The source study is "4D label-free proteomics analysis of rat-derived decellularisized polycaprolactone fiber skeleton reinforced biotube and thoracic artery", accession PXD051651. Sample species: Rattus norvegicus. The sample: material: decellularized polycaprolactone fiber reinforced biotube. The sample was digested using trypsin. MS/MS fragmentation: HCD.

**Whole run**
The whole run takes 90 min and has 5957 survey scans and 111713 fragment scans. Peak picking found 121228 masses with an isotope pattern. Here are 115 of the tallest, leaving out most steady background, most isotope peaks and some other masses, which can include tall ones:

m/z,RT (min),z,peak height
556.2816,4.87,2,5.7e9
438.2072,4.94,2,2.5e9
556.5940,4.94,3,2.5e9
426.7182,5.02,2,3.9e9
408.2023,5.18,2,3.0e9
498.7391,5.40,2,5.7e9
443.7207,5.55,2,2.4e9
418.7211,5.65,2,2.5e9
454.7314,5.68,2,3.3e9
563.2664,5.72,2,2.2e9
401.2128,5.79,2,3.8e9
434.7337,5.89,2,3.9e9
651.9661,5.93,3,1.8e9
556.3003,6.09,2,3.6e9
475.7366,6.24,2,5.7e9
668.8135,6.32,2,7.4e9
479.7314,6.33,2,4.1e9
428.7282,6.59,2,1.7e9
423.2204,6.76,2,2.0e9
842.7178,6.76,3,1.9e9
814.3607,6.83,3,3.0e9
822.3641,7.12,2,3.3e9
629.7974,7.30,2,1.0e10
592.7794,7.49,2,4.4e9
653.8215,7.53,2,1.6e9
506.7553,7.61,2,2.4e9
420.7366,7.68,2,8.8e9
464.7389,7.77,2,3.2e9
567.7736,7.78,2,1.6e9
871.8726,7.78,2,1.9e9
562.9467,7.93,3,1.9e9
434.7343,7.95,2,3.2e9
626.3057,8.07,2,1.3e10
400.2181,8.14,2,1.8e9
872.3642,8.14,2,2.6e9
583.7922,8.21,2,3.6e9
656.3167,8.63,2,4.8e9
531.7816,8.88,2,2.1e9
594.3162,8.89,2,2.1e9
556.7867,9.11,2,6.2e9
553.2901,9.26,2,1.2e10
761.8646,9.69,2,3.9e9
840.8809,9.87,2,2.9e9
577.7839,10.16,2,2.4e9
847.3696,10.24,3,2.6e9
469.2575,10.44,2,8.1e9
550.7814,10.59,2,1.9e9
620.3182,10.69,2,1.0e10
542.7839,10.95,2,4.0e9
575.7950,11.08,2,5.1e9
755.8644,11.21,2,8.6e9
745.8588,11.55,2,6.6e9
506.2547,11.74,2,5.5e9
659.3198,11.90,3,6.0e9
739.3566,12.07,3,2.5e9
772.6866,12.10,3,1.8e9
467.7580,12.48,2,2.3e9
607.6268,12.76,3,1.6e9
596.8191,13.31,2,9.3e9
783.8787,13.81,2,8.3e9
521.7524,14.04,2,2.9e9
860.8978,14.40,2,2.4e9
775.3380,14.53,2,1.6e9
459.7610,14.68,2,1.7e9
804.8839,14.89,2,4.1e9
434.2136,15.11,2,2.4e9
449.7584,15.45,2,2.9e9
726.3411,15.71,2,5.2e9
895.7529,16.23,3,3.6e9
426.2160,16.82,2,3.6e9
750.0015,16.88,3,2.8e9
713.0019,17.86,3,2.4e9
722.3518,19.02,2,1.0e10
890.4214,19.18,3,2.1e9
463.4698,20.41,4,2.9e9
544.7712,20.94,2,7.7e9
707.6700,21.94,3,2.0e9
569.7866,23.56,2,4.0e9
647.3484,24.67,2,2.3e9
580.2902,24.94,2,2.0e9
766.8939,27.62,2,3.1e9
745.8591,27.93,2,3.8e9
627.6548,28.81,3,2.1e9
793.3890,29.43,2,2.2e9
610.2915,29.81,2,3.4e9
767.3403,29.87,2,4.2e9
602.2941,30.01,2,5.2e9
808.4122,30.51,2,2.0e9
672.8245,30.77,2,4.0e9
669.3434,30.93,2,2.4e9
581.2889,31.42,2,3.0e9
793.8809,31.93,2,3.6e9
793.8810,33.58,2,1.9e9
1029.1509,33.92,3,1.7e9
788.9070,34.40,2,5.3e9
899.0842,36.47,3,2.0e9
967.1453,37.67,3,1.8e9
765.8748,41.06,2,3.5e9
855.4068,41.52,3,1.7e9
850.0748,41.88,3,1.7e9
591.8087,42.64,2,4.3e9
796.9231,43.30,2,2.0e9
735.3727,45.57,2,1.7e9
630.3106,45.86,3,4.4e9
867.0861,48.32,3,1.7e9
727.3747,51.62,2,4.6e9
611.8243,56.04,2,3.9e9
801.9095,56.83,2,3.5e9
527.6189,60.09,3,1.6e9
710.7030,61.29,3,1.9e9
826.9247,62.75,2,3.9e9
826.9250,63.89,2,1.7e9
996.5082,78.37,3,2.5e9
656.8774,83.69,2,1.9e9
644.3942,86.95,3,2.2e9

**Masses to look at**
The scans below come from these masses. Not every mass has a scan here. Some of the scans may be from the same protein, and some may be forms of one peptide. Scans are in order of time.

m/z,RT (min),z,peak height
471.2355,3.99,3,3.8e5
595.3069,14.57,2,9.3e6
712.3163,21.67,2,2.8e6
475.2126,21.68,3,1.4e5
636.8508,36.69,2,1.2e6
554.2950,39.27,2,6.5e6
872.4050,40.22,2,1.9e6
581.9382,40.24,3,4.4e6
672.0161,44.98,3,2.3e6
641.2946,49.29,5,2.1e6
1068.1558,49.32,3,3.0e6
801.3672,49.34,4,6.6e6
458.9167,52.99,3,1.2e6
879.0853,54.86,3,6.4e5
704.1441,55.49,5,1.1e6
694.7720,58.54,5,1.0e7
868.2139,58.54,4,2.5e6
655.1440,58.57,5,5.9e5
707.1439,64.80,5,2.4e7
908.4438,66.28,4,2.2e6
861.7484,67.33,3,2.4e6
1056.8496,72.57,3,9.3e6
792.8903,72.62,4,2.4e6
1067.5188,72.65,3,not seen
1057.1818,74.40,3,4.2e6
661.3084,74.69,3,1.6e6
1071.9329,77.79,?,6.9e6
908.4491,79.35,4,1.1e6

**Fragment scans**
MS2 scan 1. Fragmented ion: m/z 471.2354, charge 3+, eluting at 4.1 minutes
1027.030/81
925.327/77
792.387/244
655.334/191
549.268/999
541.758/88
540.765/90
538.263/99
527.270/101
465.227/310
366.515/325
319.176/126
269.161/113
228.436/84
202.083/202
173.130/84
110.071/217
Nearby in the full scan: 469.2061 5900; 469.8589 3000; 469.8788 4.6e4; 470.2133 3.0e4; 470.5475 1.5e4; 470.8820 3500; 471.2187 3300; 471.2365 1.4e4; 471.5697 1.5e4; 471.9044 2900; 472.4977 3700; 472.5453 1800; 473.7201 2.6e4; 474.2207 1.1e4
Suggested sequence: GGSLPAHHQAHGSR, 0.99
Labelled peaks:
- 110.071: imm(H)
- 202.083: b3
- 319.176: y3
- 465.227: y8++
- 527.270: y5
- 538.263: b11-H2O++
- 540.765: y10-NH3++
- 549.268: y10++
- 655.334: y6
- 792.387: y7

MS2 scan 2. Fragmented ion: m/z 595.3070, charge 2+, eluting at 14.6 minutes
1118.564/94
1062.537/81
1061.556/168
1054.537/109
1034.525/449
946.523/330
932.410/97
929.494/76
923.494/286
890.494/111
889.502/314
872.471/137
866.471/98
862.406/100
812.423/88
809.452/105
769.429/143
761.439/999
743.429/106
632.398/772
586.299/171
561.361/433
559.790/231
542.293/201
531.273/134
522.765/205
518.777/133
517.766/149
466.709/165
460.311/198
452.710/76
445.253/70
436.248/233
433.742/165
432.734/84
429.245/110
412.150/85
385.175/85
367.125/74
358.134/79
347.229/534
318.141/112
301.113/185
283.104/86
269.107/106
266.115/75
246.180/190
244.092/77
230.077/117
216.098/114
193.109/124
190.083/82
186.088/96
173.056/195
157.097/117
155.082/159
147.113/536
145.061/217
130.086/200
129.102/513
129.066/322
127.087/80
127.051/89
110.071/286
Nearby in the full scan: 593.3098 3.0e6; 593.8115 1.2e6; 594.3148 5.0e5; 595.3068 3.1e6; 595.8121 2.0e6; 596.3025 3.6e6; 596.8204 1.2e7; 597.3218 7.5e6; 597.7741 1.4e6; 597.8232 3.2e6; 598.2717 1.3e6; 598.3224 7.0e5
Suggested sequence: AGN[+0.9840]GQEATITVK, 0.99
Labelled peaks:
- 129.066: b2
- 129.102: y1-H2O
- 130.086: y1-NH3
- 145.061: int. GN[+0.9840]-CO
- 147.113: y1
- 173.056: int. GN[+0.9840]
- 186.088: int. GQ
- 216.098: a3
- 230.077: int. GN[+0.9840]G
- 244.092: b3
- 246.180: y2
- 283.104: b4-H2O
- 301.113: b4
- 347.229: y3
- 358.134: int. GN[+0.9840]GQ
- 412.150: b5-NH3
- 436.248: y8-H2O++
- 445.253: y8++
- 460.311: y4
- 522.765: y10-NH3++
- 531.273: y10++
- 559.790: y11++
- 561.361: y5
- 586.299: p-H2O++
- 632.398: y6
- 743.429: y7-H2O
- 761.439: y7
- 872.471: y8-NH3
- 889.502: y8
- 929.494: y9-NH3
- 946.523: y9
- 1061.556: y10
- 1118.564: y11

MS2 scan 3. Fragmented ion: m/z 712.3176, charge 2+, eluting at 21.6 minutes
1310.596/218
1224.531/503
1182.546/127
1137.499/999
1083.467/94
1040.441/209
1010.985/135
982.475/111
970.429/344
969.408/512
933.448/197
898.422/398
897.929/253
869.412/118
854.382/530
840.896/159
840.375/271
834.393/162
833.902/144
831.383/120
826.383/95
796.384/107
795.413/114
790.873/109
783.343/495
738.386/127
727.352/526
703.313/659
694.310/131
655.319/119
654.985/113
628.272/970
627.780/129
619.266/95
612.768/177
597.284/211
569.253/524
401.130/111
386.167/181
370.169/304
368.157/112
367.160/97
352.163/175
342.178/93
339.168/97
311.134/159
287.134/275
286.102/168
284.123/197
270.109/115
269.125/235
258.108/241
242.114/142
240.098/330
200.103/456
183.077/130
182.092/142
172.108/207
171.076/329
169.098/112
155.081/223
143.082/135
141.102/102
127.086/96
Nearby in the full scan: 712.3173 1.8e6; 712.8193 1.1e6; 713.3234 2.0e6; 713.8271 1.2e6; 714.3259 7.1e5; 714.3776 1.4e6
Suggested sequence: QASPADAGEYVC[+57.0215]R, 0.99
Labelled peaks:
- 141.102: int. PA-CO
- 169.098: int. PA
- 172.108: a2
- 182.092: b2-H2O
- 183.077: b2-NH3
- 200.103: b2
- 258.108: int. ADA
- 269.125: b3-H2O
- 270.109: b3-NH3
- 284.123: int. PAD
- 287.134: b3
- 367.160: b4-NH3
- 569.253: y10++
- 597.284: y4
- 612.768: y11++
- 703.313: p-H2O++
- 783.343: y6
- 854.382: y7
- 969.408: y8
- 1040.441: y9
- 1137.499: y10
- 1224.531: y11

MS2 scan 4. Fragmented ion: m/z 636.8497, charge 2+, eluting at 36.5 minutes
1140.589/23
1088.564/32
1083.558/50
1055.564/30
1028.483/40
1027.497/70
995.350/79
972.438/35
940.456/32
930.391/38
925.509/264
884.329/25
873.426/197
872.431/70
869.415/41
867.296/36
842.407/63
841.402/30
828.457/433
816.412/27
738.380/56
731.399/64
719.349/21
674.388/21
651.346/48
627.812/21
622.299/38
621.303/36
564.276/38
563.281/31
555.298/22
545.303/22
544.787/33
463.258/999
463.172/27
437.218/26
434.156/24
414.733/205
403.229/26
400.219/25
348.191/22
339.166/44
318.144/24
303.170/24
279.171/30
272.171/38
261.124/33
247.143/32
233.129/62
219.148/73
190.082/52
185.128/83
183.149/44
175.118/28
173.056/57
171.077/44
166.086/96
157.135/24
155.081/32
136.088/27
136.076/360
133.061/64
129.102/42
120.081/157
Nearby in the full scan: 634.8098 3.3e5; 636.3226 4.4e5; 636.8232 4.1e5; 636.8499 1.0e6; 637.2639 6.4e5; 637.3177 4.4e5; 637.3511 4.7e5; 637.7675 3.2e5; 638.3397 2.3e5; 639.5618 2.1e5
Suggested sequence: IAYPPGSTPTIR, 0.99
Labelled peaks:
- 136.076: imm(Y)
- 155.081: int. PG
- 157.135: a2
- 175.118: y1
- 185.128: b2
- 233.129: int. YP-CO
- 261.124: int. YP
- 339.166: int. PPGS
- 348.191: b3
- 414.733: y8++
- 463.258: y9++
- 544.787: y10++
- 674.388: y6
- 731.399: y7
- 828.457: y8
- 925.509: y9
- 1088.564: y10

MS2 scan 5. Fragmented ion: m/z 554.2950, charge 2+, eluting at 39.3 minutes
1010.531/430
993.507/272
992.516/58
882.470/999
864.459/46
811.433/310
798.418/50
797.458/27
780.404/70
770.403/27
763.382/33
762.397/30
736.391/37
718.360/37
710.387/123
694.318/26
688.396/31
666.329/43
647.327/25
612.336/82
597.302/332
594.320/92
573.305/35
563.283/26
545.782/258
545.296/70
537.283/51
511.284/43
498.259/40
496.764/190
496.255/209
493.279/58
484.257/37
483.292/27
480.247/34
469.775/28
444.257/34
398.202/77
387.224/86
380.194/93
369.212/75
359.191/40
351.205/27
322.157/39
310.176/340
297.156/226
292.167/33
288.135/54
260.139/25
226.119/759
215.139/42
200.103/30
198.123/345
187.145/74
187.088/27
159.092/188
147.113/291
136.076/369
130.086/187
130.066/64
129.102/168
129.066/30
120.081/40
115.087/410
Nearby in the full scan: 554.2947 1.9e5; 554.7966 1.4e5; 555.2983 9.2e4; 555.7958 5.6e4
Suggested sequence: PQATITWYK, 0.99
Labelled peaks:
- 129.102: y1-H2O
- 130.086: y1-NH3
- 136.076: imm(Y)
- 147.113: y1
- 159.092: imm(W)
- 187.145: int. TI-CO
- 198.123: a2
- 200.103: int. QA
- 215.139: int. TI
- 226.119: b2
- 260.139: int. TW-CO
- 288.135: int. TW
- 292.167: y2-H2O
- 297.156: b3
- 310.176: y2
- 380.194: b4-H2O
- 387.224: int. ATIT
- 398.202: b4
- 483.292: a5
- 493.279: b5-H2O
- 496.255: y3
- 496.764: y8-H2O++
- 511.284: b5
- 545.782: p-NH3++
- 594.320: b6-H2O
- 597.302: y4
- 612.336: b6
- 710.387: y5
- 780.404: b7-H2O
- 798.418: b7
- 811.433: y6
- 864.459: y7-H2O
- 882.470: y7
- 992.516: y8-H2O
- 993.507: y8-NH3
- 1010.531: y8

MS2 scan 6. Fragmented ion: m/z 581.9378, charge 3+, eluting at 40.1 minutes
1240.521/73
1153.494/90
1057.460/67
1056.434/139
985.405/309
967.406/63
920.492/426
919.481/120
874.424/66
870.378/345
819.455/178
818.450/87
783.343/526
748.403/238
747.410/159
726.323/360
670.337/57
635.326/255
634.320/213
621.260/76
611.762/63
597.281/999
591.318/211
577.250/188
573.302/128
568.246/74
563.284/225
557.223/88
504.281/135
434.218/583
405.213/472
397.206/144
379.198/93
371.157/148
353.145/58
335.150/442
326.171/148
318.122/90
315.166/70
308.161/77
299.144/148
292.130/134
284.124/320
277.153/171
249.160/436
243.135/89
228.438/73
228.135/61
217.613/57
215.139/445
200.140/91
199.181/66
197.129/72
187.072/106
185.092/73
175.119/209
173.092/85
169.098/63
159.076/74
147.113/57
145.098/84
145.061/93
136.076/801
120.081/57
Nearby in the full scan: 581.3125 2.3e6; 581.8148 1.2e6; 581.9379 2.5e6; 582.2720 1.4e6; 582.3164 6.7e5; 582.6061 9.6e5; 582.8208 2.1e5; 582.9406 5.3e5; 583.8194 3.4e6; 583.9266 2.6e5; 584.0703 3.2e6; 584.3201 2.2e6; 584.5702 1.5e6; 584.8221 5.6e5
Suggested sequence: LYQVSPADSGEYVC[+57.0215]R, 0.99
Labelled peaks:
- 136.076: imm(Y)
- 145.061: int. SG
- 159.076: int. AD-CO
- 169.098: int. PA
- 175.119: y1
- 185.092: int. SP
- 187.072: int. AD
- 200.140: int. QV-CO
- 217.613: y3++
- 228.135: int. QV
- 249.160: a2
- 277.153: b2
- 284.124: int. PAD
- 292.130: int. YQ
- 299.144: y4++
- 315.166: int. QVS
- 318.122: y2-NH3
- 335.150: y2
- 371.157: int. SPAD
- 405.213: b3
- 434.218: y3
- 504.281: b4
- 557.223: int. PADSGE
- 568.246: y10-H2O++
- 573.302: b5-H2O
- 577.250: y10++
- 591.318: b5
- 597.281: y4
- 611.762: y11-H2O++
- 726.323: y5
- 783.343: y6
- 870.378: y7
- 874.424: b8
- 985.405: y8
- 1056.434: y9
- 1153.494: y10
- 1240.521: y11
Probable second peptide in the scan: EITALAPSTMK, 2+, precursor 581.31. Ions: y1 147.113, b2 243.135, y3 379.198, y5 563.284, y6 634.320, y7 747.410

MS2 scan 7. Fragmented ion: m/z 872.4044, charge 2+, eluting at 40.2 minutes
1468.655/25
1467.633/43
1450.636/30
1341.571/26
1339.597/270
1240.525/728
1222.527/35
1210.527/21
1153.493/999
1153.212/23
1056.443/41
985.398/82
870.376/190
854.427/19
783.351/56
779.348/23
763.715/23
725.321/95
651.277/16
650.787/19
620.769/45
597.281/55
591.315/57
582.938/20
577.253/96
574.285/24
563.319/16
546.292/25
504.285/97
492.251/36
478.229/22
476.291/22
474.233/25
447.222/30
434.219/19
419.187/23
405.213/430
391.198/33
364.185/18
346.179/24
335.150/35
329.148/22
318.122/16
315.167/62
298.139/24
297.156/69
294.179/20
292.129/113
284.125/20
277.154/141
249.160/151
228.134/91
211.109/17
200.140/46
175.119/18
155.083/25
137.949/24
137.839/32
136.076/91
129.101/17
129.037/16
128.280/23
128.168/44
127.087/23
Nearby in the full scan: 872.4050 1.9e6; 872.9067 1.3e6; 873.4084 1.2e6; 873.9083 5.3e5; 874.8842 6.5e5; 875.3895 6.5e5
The same neutral mass as scan 6, at another charge and at about the same time. The peaks in common include scan 6's y4, y6, y7, y8, y9, y10, y10++ and y11.
Suggested sequence: LYQVSPADSGEYVC[+57.0215]R, 0.99
Labelled peaks:
- 136.076: imm(Y)
- 175.119: y1
- 200.140: int. QV-CO
- 228.134: int. QV
- 249.160: a2
- 277.154: b2
- 284.125: int. PAD
- 292.129: int. YQ
- 297.156: int. QVS-H2O
- 315.167: int. QVS
- 318.122: y2-NH3
- 335.150: y2
- 391.198: int. YQV
- 405.213: b3
- 434.219: y3
- 478.229: int. YQVS
- 504.285: b4
- 563.319: a5
- 574.285: b5-NH3
- 577.253: y10++
- 591.315: b5
- 597.281: y4
- 620.769: y11++
- 725.321: y13-H2O++
- 783.351: y6
- 870.376: y7
- 985.398: y8
- 1056.443: y9
- 1153.493: y10
- 1222.527: y11-H2O
- 1240.525: y11
- 1339.597: y12
- 1450.636: y13-NH3

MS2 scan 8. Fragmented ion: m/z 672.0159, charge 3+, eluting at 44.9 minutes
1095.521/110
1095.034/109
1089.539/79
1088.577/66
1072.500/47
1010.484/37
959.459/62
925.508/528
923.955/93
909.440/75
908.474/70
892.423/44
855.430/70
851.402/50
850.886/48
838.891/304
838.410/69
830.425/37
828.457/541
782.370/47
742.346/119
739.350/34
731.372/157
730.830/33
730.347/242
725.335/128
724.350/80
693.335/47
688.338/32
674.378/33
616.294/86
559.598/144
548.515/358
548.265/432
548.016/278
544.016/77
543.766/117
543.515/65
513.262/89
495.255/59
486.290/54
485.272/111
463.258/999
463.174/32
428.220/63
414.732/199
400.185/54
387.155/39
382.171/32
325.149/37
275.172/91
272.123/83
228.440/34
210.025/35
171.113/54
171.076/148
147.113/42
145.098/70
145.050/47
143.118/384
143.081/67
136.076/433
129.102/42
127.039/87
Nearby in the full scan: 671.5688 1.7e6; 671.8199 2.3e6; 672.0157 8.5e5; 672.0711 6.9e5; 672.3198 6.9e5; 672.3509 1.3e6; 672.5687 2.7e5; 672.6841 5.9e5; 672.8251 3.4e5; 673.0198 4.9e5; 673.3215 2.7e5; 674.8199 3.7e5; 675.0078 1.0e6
Against scan 4, the neutral mass is about 741.34 Da heavier. Recurring here: that scan's y6, y8, y8++, y9, y9++ and y10. Shifted by that mass: scan 4's b3 to 1089.539 (b11 here).
Suggested sequence: VTGNQGANIAYPPGSTPTIR, 0.90
Labelled peaks:
- 136.076: imm(Y)
- 414.732: y8++
- 463.258: y9++
- 674.378: y6
- 742.346: b8
- 828.457: y8
- 838.410: b9-NH3
- 855.430: b9
- 909.440: b10-NH3
- 925.508: y9
- 1072.500: b11-NH3
- 1088.577: y10
- 1089.539: b11

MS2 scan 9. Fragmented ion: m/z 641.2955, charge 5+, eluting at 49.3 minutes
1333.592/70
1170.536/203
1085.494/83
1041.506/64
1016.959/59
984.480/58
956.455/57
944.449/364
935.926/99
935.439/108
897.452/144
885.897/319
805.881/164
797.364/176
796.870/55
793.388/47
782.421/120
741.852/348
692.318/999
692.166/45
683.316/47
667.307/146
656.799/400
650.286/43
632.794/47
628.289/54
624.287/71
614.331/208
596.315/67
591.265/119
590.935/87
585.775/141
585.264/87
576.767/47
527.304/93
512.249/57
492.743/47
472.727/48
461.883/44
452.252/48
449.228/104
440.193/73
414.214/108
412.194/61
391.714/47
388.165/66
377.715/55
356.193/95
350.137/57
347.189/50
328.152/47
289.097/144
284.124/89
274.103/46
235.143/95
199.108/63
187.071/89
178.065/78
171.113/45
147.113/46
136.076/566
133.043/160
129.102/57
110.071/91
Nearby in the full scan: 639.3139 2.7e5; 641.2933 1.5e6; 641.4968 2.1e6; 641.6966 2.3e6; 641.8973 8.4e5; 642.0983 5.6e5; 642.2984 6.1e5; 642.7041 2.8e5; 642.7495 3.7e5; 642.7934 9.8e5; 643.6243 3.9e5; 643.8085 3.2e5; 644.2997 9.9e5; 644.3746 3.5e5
Suggested sequence: LYHISPADSGEYVC[+57.0215]QVAGSSHPEHEASFK, 0.99
Labelled peaks:
- 110.071: imm(H)
- 129.102: y1-H2O
- 133.043: imm(C(cam))
- 136.076: imm(Y)
- 147.113: y1
- 171.113: int. VA
- 187.071: int. AD
- 274.103: int. ADS
- 284.124: int. PAD
- 289.097: int. C[+57.0215]Q
- 347.189: b6-H2O++
- 350.137: int. GEY
- 356.193: b6++
- 388.165: int. VC[+57.0215]Q
- 391.714: b7++
- 414.214: b3
- 449.228: b8++
- 452.252: y4
- 461.883: y13+++
- 472.727: y8++
- 492.743: b9++
- 512.249: b10-H2O++
- 527.304: b4
- 576.767: b11-H2O++
- 585.775: b11++
- 590.935: y16+++
- 591.265: y16+++ iso1
- 596.315: b5-H2O
- 614.331: b5
- 628.289: y11++
- 656.799: y12++
- 667.307: b12++
- 683.316: y13-H2O++
- 692.318: y13++
- 741.852: y14++
- 782.421: b7
- 797.364: y15-NH3++
- 805.881: y15++
- 885.897: y16++
- 897.452: b8
- 935.439: y17++
- 944.449: y8
- 984.480: b9
- 1016.959: y18++
- 1041.506: b10
- 1170.536: b11
- 1333.592: b12

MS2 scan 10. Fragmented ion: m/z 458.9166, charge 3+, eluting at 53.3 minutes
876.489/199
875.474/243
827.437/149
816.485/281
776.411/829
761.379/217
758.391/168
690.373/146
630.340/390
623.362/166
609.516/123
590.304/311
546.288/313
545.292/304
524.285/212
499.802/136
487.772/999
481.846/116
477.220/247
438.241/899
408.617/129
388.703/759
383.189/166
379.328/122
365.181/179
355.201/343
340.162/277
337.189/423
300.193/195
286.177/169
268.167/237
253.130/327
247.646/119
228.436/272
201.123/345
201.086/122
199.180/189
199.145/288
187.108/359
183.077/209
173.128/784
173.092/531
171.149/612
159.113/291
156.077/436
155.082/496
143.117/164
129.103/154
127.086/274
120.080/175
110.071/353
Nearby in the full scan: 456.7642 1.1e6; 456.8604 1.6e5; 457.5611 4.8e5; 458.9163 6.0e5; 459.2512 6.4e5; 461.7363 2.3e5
Suggested sequence: EASIVVSVLHSPH, 0.99
Labelled peaks:
- 110.071: imm(H)
- 156.077: y1
- 159.113: int. VS-CO
- 171.149: int. VV-CO
- 173.092: a2
- 173.128: int. SI-CO
- 183.077: b2-H2O
- 187.108: int. VS
- 199.145: int. VV
- 201.086: b2
- 201.123: int. SI
- 253.130: y2
- 268.167: int. VVS-H2O
- 286.177: int. VVS
- 300.193: int. SIV
- 340.162: y3
- 383.189: b4-H2O
- 388.703: y7++
- 438.241: y8++
- 477.220: y4
- 487.772: y9++
- 590.304: y5
- 758.391: y7-H2O
- 776.411: y7
- 875.474: y8

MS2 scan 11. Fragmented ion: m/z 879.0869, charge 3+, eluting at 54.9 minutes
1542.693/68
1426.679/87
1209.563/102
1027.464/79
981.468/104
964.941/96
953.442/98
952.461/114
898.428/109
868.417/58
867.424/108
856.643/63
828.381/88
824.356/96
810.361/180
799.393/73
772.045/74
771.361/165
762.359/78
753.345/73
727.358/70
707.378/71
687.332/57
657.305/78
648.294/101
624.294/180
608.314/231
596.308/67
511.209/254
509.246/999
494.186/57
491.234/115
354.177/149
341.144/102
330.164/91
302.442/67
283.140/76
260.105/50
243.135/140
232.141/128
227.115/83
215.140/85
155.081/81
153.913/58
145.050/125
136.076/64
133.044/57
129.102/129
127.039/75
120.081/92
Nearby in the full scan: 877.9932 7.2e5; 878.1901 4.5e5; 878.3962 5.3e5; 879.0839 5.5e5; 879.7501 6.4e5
Suggested sequence: IESSSSHVAEGQTLDLNC[+57.0215]VVPGQAH, 0.99
Labelled peaks:
- 133.044: imm(C(cam))
- 155.081: int. PG
- 215.140: a2
- 227.115: y2
- 243.135: b2
- 260.105: int. C[+57.0215]V
- 283.140: int. PGQ
- 330.164: b3
- 354.177: int. PGQA
- 491.234: y9++
- 509.246: y5
- 608.314: y6
- 648.294: b13-H2O++
- 657.305: b13++
- 707.378: y7
- 762.359: b15-H2O++
- 771.361: b15++
- 867.424: y8
- 898.428: b9
- 964.941: b18++
- 981.468: y9
- 1027.464: b10
- 1209.563: y11
- 1426.679: b14

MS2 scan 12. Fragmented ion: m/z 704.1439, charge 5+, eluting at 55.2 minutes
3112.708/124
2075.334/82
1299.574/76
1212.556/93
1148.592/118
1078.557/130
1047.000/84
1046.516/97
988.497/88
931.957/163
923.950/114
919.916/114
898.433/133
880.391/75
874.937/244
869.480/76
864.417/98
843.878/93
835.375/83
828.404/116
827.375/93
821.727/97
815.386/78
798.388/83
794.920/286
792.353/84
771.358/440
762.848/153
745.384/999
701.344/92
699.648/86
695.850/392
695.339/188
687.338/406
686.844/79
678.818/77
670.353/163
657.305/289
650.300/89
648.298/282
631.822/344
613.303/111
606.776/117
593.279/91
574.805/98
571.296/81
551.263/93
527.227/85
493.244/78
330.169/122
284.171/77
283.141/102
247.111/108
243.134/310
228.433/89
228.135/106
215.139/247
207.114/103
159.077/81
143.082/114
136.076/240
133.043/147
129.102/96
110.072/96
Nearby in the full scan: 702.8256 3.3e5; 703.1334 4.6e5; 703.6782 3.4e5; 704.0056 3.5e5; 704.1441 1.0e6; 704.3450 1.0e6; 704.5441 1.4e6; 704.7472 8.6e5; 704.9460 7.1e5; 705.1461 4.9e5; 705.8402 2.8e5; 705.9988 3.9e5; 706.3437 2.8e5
Suggested sequence: IESSSSHVAEGQTLDLNC[+57.0215]VVQGQAHAQVTWHK, 0.99
Labelled peaks:
- 110.072: imm(H)
- 129.102: y1-H2O
- 133.043: imm(C(cam))
- 215.139: a2
- 228.135: int. LN
- 243.134: b2
- 284.171: y2
- 330.169: b3
- 571.296: y4
- 606.776: b12++
- 631.822: y11++
- 648.298: b13-H2O++
- 657.305: b13++
- 686.844: y12-H2O++
- 687.338: y12-NH3++
- 695.850: y12++
- 745.384: y13++
- 762.848: b15-NH3++
- 771.358: b15++
- 794.920: y14++
- 827.375: b8
- 874.937: y15++
- 898.433: b9
- 931.957: y16++
- 988.497: y17++
- 1212.556: b12

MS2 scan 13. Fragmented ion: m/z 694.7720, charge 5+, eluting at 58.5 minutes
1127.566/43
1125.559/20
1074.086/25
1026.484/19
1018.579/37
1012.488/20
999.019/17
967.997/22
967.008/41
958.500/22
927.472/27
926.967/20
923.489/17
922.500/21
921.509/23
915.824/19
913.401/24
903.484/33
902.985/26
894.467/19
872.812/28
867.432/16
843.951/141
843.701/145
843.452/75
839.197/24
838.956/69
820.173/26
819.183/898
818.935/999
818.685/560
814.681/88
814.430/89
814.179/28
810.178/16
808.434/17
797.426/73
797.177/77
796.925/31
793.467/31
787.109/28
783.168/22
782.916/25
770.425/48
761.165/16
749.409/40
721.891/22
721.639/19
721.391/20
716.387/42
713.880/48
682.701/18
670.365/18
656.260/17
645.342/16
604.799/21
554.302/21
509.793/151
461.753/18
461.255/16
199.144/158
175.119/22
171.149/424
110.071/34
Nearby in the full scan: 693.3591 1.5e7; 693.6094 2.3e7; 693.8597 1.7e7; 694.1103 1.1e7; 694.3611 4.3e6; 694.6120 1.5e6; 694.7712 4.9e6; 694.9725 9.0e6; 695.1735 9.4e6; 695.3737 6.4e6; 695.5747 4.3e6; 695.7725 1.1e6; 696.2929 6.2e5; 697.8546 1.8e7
Suggested sequence: VVSGSGTHEASVLVTIQQHLSPSHPQSVVHPVR, 0.99
Labelled peaks:
- 110.071: imm(H)
- 171.149: a2
- 175.119: y1
- 199.144: b2
- 509.793: y9++
- 670.365: y12++
- 682.701: y18+++
- 713.880: y13++
- 716.387: y19+++
- 749.409: y20+++
- 770.425: y14++
- 787.109: y21+++
- 793.467: y7
- 838.956: y15++
- 872.812: y24+++
- 894.467: y16-NH3++
- 902.985: y16++
- 903.484: y16++ iso1
- 915.824: y25+++
- 958.500: y17-NH3++
- 967.008: y17++
- 1018.579: y9
- 1074.086: y19++

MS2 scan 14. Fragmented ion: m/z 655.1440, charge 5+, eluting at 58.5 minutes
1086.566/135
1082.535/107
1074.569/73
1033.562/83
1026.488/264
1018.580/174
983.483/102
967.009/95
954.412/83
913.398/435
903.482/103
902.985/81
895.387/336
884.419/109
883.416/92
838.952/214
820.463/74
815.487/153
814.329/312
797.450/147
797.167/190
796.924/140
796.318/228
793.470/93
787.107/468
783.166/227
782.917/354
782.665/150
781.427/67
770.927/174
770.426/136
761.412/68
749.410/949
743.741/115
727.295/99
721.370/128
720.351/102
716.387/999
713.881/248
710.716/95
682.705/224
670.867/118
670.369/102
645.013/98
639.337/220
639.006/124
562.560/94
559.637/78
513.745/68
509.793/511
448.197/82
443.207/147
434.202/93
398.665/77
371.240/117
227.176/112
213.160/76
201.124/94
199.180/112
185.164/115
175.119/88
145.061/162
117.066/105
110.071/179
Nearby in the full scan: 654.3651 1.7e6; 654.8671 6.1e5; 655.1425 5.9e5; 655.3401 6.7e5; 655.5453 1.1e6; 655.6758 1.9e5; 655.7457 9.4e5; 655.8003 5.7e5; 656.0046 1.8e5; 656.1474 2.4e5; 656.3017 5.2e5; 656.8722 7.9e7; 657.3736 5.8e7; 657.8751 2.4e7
Relative to scan 13, this peptide measures about 198.14 Da lighter. Recurring here: scan 13's y13++, y14++, y15++, y16++, y18+++, y19+++, y20+++ and y21+++.
Suggested sequence: SGSGTHEASVLVTIQQHLSPSHPQSVVHPVR, 0.99
Labelled peaks:
- 110.071: imm(H)
- 117.066: a2
- 145.061: b2
- 175.119: y1
- 185.164: int. VL-CO
- 201.124: int. VT
- 213.160: int. VL
- 371.240: y3
- 398.665: b9-H2O++
- 448.197: b10-H2O++
- 509.793: y9++
- 513.745: b11++
- 559.637: y15+++
- 645.013: y17+++
- 670.369: y12++
- 670.867: y12++ iso1
- 682.705: y18+++
- 713.881: y13++
- 716.387: y19+++
- 727.295: b8
- 749.410: y20+++
- 761.412: y14-H2O++
- 770.426: y14++
- 770.927: y14++ iso1
- 787.107: y21+++
- 793.470: y7
- 796.318: b9-H2O
- 814.329: b9
- 838.952: y15++
- 895.387: b10-H2O
- 902.985: y16++
- 903.482: y16++ iso1
- 913.398: b10
- 1018.580: y9
- 1026.488: b11

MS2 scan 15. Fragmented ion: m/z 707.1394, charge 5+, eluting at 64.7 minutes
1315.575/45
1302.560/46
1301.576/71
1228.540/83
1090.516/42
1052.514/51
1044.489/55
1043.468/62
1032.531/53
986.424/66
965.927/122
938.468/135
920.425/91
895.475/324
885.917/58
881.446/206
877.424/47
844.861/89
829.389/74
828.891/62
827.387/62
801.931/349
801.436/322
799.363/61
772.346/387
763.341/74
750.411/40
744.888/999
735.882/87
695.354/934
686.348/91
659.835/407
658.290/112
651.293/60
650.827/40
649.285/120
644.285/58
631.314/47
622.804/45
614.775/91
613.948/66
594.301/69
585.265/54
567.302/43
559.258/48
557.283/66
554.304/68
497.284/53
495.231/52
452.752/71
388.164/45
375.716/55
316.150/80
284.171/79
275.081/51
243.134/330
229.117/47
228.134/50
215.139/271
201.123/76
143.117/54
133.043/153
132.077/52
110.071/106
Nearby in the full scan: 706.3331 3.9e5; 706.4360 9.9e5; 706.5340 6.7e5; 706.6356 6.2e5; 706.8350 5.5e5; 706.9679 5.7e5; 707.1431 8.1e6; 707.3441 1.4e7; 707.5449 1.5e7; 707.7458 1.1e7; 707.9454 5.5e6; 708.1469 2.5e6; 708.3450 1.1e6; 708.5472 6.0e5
Suggested sequence: IESSSSHVSEGQSLDLNC[+57.0215]LVAGQTHPQISWHK, 0.90
Labelled peaks:
- 110.071: imm(H)
- 133.043: imm(C(cam))
- 201.123: int. SL
- 215.139: a2
- 228.134: int. LN
- 229.117: int. LD
- 243.134: b2
- 275.081: int. NC[+57.0215]
- 284.171: y2
- 316.150: int. VSE
- 388.164: int. LNC[+57.0215]
- 557.283: y4
- 614.775: b12++
- 649.285: b13-H2O++
- 650.827: y11-H2O++
- 658.290: b13++
- 659.835: y11++
- 686.348: y12-H2O++
- 695.354: y12++
- 735.882: y13-H2O++
- 744.888: y13++
- 763.341: b15-H2O++
- 772.346: b15++
- 801.436: y14++
- 801.931: y14++ iso1
- 827.387: b8
- 828.891: b16++
- 829.389: b16++ iso1
- 881.446: y15++
- 885.917: b17++
- 895.475: y7
- 938.468: y16++
- 965.927: b18++
- 1032.531: y8
- 1043.468: b10
- 1052.514: y18++
- 1228.540: b12
- 1315.575: b13

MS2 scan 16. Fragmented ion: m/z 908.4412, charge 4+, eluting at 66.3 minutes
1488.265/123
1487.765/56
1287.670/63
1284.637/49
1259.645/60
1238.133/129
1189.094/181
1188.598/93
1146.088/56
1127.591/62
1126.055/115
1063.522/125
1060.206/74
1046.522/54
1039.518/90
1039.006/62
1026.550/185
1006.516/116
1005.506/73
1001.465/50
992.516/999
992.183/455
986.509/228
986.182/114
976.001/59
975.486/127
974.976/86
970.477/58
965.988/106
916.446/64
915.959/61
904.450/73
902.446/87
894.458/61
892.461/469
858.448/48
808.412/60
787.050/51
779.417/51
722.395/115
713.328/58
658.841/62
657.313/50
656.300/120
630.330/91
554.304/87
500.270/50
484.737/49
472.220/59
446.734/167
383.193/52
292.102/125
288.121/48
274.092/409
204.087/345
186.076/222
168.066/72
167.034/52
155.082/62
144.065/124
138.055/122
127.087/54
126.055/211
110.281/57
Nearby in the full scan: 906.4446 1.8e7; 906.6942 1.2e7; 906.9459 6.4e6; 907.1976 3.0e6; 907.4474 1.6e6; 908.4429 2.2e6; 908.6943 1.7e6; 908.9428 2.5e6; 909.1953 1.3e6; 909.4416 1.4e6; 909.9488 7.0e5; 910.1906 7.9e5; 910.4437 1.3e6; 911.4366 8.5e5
Suggested sequence: no confident match

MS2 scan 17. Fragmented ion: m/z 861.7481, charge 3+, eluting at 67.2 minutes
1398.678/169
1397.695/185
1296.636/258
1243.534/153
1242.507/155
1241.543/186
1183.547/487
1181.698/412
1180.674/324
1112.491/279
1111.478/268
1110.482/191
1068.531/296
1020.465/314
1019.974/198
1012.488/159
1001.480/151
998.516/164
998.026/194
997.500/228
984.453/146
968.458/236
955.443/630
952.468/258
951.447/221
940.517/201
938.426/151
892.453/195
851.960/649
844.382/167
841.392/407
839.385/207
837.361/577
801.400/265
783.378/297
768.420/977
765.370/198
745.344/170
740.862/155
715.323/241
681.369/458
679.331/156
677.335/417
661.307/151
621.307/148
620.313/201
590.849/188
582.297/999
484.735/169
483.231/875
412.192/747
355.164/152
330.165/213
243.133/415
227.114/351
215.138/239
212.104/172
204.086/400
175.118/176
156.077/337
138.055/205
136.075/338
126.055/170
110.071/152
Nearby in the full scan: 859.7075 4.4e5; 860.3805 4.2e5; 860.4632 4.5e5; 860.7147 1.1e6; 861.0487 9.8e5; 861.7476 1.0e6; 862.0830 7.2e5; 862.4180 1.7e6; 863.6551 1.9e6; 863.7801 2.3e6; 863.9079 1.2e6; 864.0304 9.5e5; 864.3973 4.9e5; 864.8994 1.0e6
Suggested sequence: IESSSPTVAEGQTLDLNC[+57.0215]VVAGQAH, 0.99
Labelled peaks:
- 110.071: imm(H)
- 156.077: y1
- 215.138: a2
- 227.114: y2
- 243.133: b2
- 330.165: b3
- 412.192: y4
- 483.231: y5
- 582.297: y6
- 681.369: y7
- 783.378: b8-H2O
- 801.400: b8
- 841.392: y8
- 938.426: y9-NH3
- 955.443: y9
- 1001.480: b10
- 1068.531: y10
- 1183.547: y11
- 1296.636: y12
- 1397.695: y13

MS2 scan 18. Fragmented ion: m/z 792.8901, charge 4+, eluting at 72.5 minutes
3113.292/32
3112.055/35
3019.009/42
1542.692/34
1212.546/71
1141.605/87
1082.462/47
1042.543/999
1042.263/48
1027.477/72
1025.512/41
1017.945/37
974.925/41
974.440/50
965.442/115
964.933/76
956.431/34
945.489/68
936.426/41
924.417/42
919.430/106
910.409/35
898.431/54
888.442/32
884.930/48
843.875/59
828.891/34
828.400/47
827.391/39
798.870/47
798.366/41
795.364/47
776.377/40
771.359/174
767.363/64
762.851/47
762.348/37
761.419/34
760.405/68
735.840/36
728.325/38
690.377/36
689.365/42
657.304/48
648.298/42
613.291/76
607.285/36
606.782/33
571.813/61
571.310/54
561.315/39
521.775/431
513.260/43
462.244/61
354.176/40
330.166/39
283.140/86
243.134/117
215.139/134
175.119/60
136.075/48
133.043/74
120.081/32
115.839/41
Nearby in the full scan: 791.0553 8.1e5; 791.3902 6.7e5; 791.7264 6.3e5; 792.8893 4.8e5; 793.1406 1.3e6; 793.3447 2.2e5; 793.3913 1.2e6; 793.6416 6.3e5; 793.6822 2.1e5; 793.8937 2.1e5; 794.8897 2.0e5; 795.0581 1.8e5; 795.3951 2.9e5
Suggested sequence: IESSSSHVAEGQTLDLNC[+57.0215]VVPGQAQVTWR, 0.99
Labelled peaks:
- 133.043: imm(C(cam))
- 175.119: y1
- 215.139: a2
- 243.134: b2
- 283.140: int. PGQ
- 330.166: b3
- 354.176: int. PGQA
- 462.244: y3
- 513.260: y9-NH3++
- 521.775: y9++
- 561.315: y4
- 571.310: y10++
- 571.813: y10++ iso1
- 606.782: b12++
- 607.285: b12++ iso1
- 648.298: b13-H2O++
- 657.304: b13++
- 689.365: y5
- 728.325: b7
- 760.405: y6
- 762.348: b15-H2O++
- 762.851: b15-NH3++
- 771.359: b15++
- 827.391: b8
- 884.930: b17++
- 898.431: b9
- 945.489: y8
- 956.431: b18-NH3++
- 964.933: b18++
- 965.442: b18++ iso1
- 1025.512: y9-NH3
- 1027.477: b10
- 1042.543: y9
- 1141.605: y10
- 1212.546: b12

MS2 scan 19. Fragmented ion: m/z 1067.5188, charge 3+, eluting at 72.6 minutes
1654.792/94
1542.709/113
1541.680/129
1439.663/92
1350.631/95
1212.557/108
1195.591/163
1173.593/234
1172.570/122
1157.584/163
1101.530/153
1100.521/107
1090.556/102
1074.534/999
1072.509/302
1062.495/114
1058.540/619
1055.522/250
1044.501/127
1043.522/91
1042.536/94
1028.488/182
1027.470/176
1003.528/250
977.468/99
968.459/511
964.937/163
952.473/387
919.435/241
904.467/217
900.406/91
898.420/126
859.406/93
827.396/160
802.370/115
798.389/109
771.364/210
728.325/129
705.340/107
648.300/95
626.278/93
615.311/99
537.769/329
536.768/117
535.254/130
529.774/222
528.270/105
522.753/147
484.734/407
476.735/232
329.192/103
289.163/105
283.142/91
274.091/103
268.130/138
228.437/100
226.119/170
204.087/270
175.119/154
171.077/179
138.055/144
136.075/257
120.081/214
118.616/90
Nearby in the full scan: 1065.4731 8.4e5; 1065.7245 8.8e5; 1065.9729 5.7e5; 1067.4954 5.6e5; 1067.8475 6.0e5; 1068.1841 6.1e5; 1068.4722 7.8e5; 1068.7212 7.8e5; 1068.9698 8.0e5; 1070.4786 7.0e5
Suggested sequence: IESSSSHVAEGQTLDLNC[+57.0215]VVPGQAQVTW[+31.9898]R, 0.35 / other, 0.65
Labelled peaks:
- 175.119: y1
- 283.142: int. PGQ
- 537.769: y9++
- 648.300: b13-H2O++
- 705.340: b14-NH3++
- 728.325: b7
- 771.364: b15++
- 827.396: b8
- 898.420: b9
- 964.937: b18++
- 977.468: y8
- 1027.470: b10
- 1074.534: y9
- 1173.593: y10
- 1212.557: b12
- 1541.680: b15
- 1654.792: b16

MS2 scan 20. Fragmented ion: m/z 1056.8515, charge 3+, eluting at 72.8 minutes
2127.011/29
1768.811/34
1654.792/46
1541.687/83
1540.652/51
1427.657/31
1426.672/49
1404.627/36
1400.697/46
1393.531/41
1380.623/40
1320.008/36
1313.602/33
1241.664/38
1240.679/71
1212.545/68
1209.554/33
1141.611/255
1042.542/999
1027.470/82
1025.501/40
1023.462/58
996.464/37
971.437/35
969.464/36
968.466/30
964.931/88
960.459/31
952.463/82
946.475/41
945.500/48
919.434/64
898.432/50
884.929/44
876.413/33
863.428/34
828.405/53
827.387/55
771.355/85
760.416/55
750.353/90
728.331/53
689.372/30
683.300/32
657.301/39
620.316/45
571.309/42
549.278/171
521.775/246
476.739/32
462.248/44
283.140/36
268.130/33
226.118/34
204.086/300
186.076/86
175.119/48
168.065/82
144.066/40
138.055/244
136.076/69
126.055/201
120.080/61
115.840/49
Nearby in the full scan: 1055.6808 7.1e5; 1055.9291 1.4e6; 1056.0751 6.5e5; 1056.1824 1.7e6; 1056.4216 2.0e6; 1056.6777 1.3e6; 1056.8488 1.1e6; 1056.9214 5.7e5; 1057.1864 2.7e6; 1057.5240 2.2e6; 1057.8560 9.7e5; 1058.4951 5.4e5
Same neutral mass as scan 18, at another charge and at about the same time. Recurring here: scan 18's y3, y5, y6, y8, y9, y9++, y10 and y10++.
Suggested sequence: IESSSSHVAEGQTLDLNC[+57.0215]VVPGQAQVTWR, 0.99
Labelled peaks:
- 175.119: y1
- 283.140: int. PGQ
- 462.248: y3
- 521.775: y9++
- 571.309: y10++
- 657.301: b13++
- 689.372: y5
- 728.331: b7
- 760.416: y6
- 771.355: b15++
- 827.387: b8
- 863.428: y15-NH3++
- 876.413: b17-NH3++
- 884.929: b17++
- 898.432: b9
- 945.500: y8
- 964.931: b18++
- 1025.501: y9-NH3
- 1027.470: b10
- 1042.542: y9
- 1141.611: y10
- 1212.545: b12
- 1240.679: y11
- 1313.602: b13
- 1400.697: y12
- 1426.672: b14
- 1541.687: b15
- 1654.792: b16
- 1768.811: b17
- 2127.011: b20

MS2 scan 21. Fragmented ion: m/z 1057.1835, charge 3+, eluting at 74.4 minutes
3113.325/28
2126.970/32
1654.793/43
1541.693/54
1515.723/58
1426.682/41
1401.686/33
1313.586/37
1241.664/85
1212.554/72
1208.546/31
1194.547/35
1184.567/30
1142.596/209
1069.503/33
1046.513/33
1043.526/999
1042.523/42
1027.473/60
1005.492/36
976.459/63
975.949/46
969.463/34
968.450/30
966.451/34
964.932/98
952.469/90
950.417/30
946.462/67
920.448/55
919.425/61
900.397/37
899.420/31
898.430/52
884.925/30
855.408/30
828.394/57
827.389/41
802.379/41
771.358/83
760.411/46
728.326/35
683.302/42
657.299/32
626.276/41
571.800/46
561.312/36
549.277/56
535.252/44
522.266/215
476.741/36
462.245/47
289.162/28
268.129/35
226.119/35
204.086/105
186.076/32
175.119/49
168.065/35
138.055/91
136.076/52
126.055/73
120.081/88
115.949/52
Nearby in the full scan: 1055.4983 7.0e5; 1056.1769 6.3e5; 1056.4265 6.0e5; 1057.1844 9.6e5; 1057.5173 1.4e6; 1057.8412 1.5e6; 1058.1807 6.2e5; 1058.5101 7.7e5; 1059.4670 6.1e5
Against scan 20, the neutral mass is about 1.00 Da heavier. Shared peaks include that scan's b15++, b16, b17++, b18++, b20, y1, y3 and y6. Shifted by that mass, divided by the ion's charge: scan 20's y9 to 1043.526, y9++ to 522.266, y10 to 1142.596, y10++ to 571.800, y11 to 1241.664.
Suggested sequence: IESSSSHVAEGQTLDLNC[+57.0215]VVPGQ[+0.9840]AQVTWR, 0.95
Labelled peaks:
- 175.119: y1
- 462.245: y3
- 522.266: y9++
- 561.312: y4
- 571.800: y10++
- 657.299: b13++
- 728.326: b7
- 760.411: y6
- 771.358: b15++
- 827.389: b8
- 884.925: b17++
- 898.430: b9
- 920.448: y16-NH3++
- 946.462: y8
- 964.932: b18++
- 1027.473: b10
- 1043.526: y9
- 1142.596: y10
- 1194.547: b12-H2O
- 1212.554: b12
- 1241.664: y11
- 1313.586: b13
- 1401.686: y12
- 1426.682: b14
- 1515.723: y13
- 1541.693: b15
- 1654.793: b16
- 2126.970: b20

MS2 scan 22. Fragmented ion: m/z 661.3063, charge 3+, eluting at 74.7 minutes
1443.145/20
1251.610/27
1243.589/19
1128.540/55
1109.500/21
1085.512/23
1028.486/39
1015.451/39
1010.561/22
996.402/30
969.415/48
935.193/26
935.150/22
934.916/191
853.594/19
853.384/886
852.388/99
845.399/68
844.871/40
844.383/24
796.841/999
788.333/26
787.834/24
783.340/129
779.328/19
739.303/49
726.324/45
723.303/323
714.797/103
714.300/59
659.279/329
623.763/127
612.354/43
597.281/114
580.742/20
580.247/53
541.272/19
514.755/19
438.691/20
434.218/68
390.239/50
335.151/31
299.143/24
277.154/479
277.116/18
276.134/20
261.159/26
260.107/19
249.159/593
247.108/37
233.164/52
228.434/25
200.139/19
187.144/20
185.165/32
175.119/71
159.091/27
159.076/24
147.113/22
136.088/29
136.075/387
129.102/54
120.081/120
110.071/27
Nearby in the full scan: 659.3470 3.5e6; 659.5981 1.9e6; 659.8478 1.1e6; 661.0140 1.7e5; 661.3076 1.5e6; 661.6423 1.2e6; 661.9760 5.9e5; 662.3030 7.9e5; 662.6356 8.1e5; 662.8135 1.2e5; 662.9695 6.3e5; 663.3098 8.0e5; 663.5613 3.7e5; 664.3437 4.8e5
Suggested sequence: LYIFQASPADAGEYVC[+57.0215]R with a sodium ion in place of a proton (+21.982 Da) (unlocalised), 0.90
Labelled peaks:
- 120.081: imm(F)
- 136.075: imm(Y)
- 159.076: int. AS
- 175.119: y1
- 233.164: int. IF-CO
- 249.159: a2
- 260.107: int. VC[+57.0215]
- 261.159: int. IF
- 276.134: int. FQ
- 277.154: b2
- 299.143: y4++
- 335.151: y2
- 390.239: b3
- 434.218: y3
- 580.247: y10++
- 597.281: y4
- 623.763: y11++
- 659.279: y12++
- 714.300: y13-H2O++
- 714.797: y13-NH3++
- 723.303: y13++
- 726.324: y5
- 783.340: y6
- 787.834: y14-H2O++
- 788.333: y14-NH3++
- 796.841: y14++
- 844.383: y15-H2O++
- 844.871: y15-NH3++
- 853.384: y15++
- 934.916: y16++
- 1128.540: b10

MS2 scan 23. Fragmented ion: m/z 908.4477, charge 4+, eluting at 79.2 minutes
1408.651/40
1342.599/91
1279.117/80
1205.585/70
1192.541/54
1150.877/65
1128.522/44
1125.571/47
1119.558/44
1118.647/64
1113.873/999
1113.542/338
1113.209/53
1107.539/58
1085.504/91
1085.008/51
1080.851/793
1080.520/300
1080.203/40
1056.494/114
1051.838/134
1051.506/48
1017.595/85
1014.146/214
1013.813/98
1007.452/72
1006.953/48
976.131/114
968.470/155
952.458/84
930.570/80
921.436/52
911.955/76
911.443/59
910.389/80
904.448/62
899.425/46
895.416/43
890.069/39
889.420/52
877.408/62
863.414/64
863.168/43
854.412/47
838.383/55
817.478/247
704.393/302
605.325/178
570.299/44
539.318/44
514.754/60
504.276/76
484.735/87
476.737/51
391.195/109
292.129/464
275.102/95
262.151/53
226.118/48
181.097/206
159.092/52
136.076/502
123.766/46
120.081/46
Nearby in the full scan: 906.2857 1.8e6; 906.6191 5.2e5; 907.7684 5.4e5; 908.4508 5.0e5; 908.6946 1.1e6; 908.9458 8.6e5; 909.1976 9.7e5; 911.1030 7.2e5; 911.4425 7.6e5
Suggested sequence: IPQVTPADSGEYVC[+57.0215]HVSN[+0.9840]GVGSQETSLIVTIESR, 0.70 / other, 0.30
Labelled peaks:
- 136.076: imm(Y)
- 262.151: y2
- 391.195: y3
- 504.276: y4
- 539.318: b5
- 605.325: y5
- 704.393: y6
- 817.478: y7
- 877.408: b16++
- 930.570: y8
- 1006.953: b19++
- 1007.452: b19++ iso1
- 1017.595: y9
- 1056.494: b20++
- 1085.008: b21++
- 1085.504: b21++ iso1
- 1118.647: y10
- 1128.522: b22++
- 1192.541: b23++
- 1342.599: b26-NH3++

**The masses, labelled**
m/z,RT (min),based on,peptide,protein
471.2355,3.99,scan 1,GGSLPAHHQAHGSR,Hspg2
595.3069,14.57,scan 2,AGN[+0.9840]GQEATITVK,Hspg2
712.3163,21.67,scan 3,QASPADAGEYVC[+57.0215]R,Hspg2
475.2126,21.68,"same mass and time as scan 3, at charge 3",QASPADAGEYVC[+57.0215]R,Hspg2
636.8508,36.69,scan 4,IAYPPGSTPTIR,Hspg2
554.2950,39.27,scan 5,PQATITWYK,Hspg2
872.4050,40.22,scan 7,LYQVSPADSGEYVC[+57.0215]R,Hspg2
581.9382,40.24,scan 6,LYQVSPADSGEYVC[+57.0215]R,Hspg2
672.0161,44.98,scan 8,VTGNQGANIAYPPGSTPTIR,Hspg2
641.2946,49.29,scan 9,LYHISPADSGEYVC[+57.0215]QVAGSSHPEHEASFK,Hspg2
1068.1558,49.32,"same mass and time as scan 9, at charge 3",LYHISPADSGEYVC[+57.0215]QVAGSSHPEHEASFK,Hspg2
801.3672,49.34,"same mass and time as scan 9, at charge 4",LYHISPADSGEYVC[+57.0215]QVAGSSHPEHEASFK,Hspg2
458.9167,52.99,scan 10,EASIVVSVLHSPH,Hspg2
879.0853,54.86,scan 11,IESSSSHVAEGQTLDLNC[+57.0215]VVPGQAH,Hspg2
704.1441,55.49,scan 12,IESSSSHVAEGQTLDLNC[+57.0215]VVQGQAHAQVTWHK,Hspg2
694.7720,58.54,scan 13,VVSGSGTHEASVLVTIQQHLSPSHPQSVVHPVR,Hspg2
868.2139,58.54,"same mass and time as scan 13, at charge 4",VVSGSGTHEASVLVTIQQHLSPSHPQSVVHPVR,Hspg2
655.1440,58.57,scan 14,SGSGTHEASVLVTIQQHLSPSHPQSVVHPVR,Hspg2
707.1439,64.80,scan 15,IESSSSHVSEGQSLDLNC[+57.0215]LVAGQTHPQISWHK,Hspg2
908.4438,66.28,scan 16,unknown,-
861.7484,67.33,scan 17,IESSSPTVAEGQTLDLNC[+57.0215]VVAGQAH,Hspg2
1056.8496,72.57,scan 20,IESSSSHVAEGQTLDLNC[+57.0215]VVPGQAQVTWR,Hspg2
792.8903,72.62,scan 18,IESSSSHVAEGQTLDLNC[+57.0215]VVPGQAQVTWR,Hspg2
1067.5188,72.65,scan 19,IESSSSHVAEGQTLDLNC[+57.0215]VVPGQAQVTW[+31.9898]R (only a guess),"Hspg2, if the peptide is right"
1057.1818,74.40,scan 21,IESSSSHVAEGQTLDLNC[+57.0215]VVPGQ[+0.9840]AQVTWR,Hspg2
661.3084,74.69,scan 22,LYIFQASPADAGEYVC[+57.0215]R + a sodium ion in place of a proton (+21.982 Da) (site open),Hspg2
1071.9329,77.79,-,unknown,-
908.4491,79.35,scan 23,IPQVTPADSGEYVC[+57.0215]HVSN[+0.9840]GVGSQETSLIVTIESR (uncertain),"Hspg2, if the peptide is right"

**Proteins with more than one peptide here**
- Scans 1, 2, 3, 4, 5, 6, 7, 8, 9, 10, 11, 12, 13, 14, 15, 17, 18, 20, 21 and 22: 17 peptides of Basement membrane-specific heparan sulfate proteoglycan core protein (Hspg2, A0A8I6ASH2). These scans cover residues 2125-2137, 2154-2182, 2248-2272, 2295-2375, 2440-2471, 2504-2536, 2656-2664, 2730-2754, 2763-2776, 2779-2793 and 2976-3004 of its 4387 residues. Scans 19 and 23 may belong here too.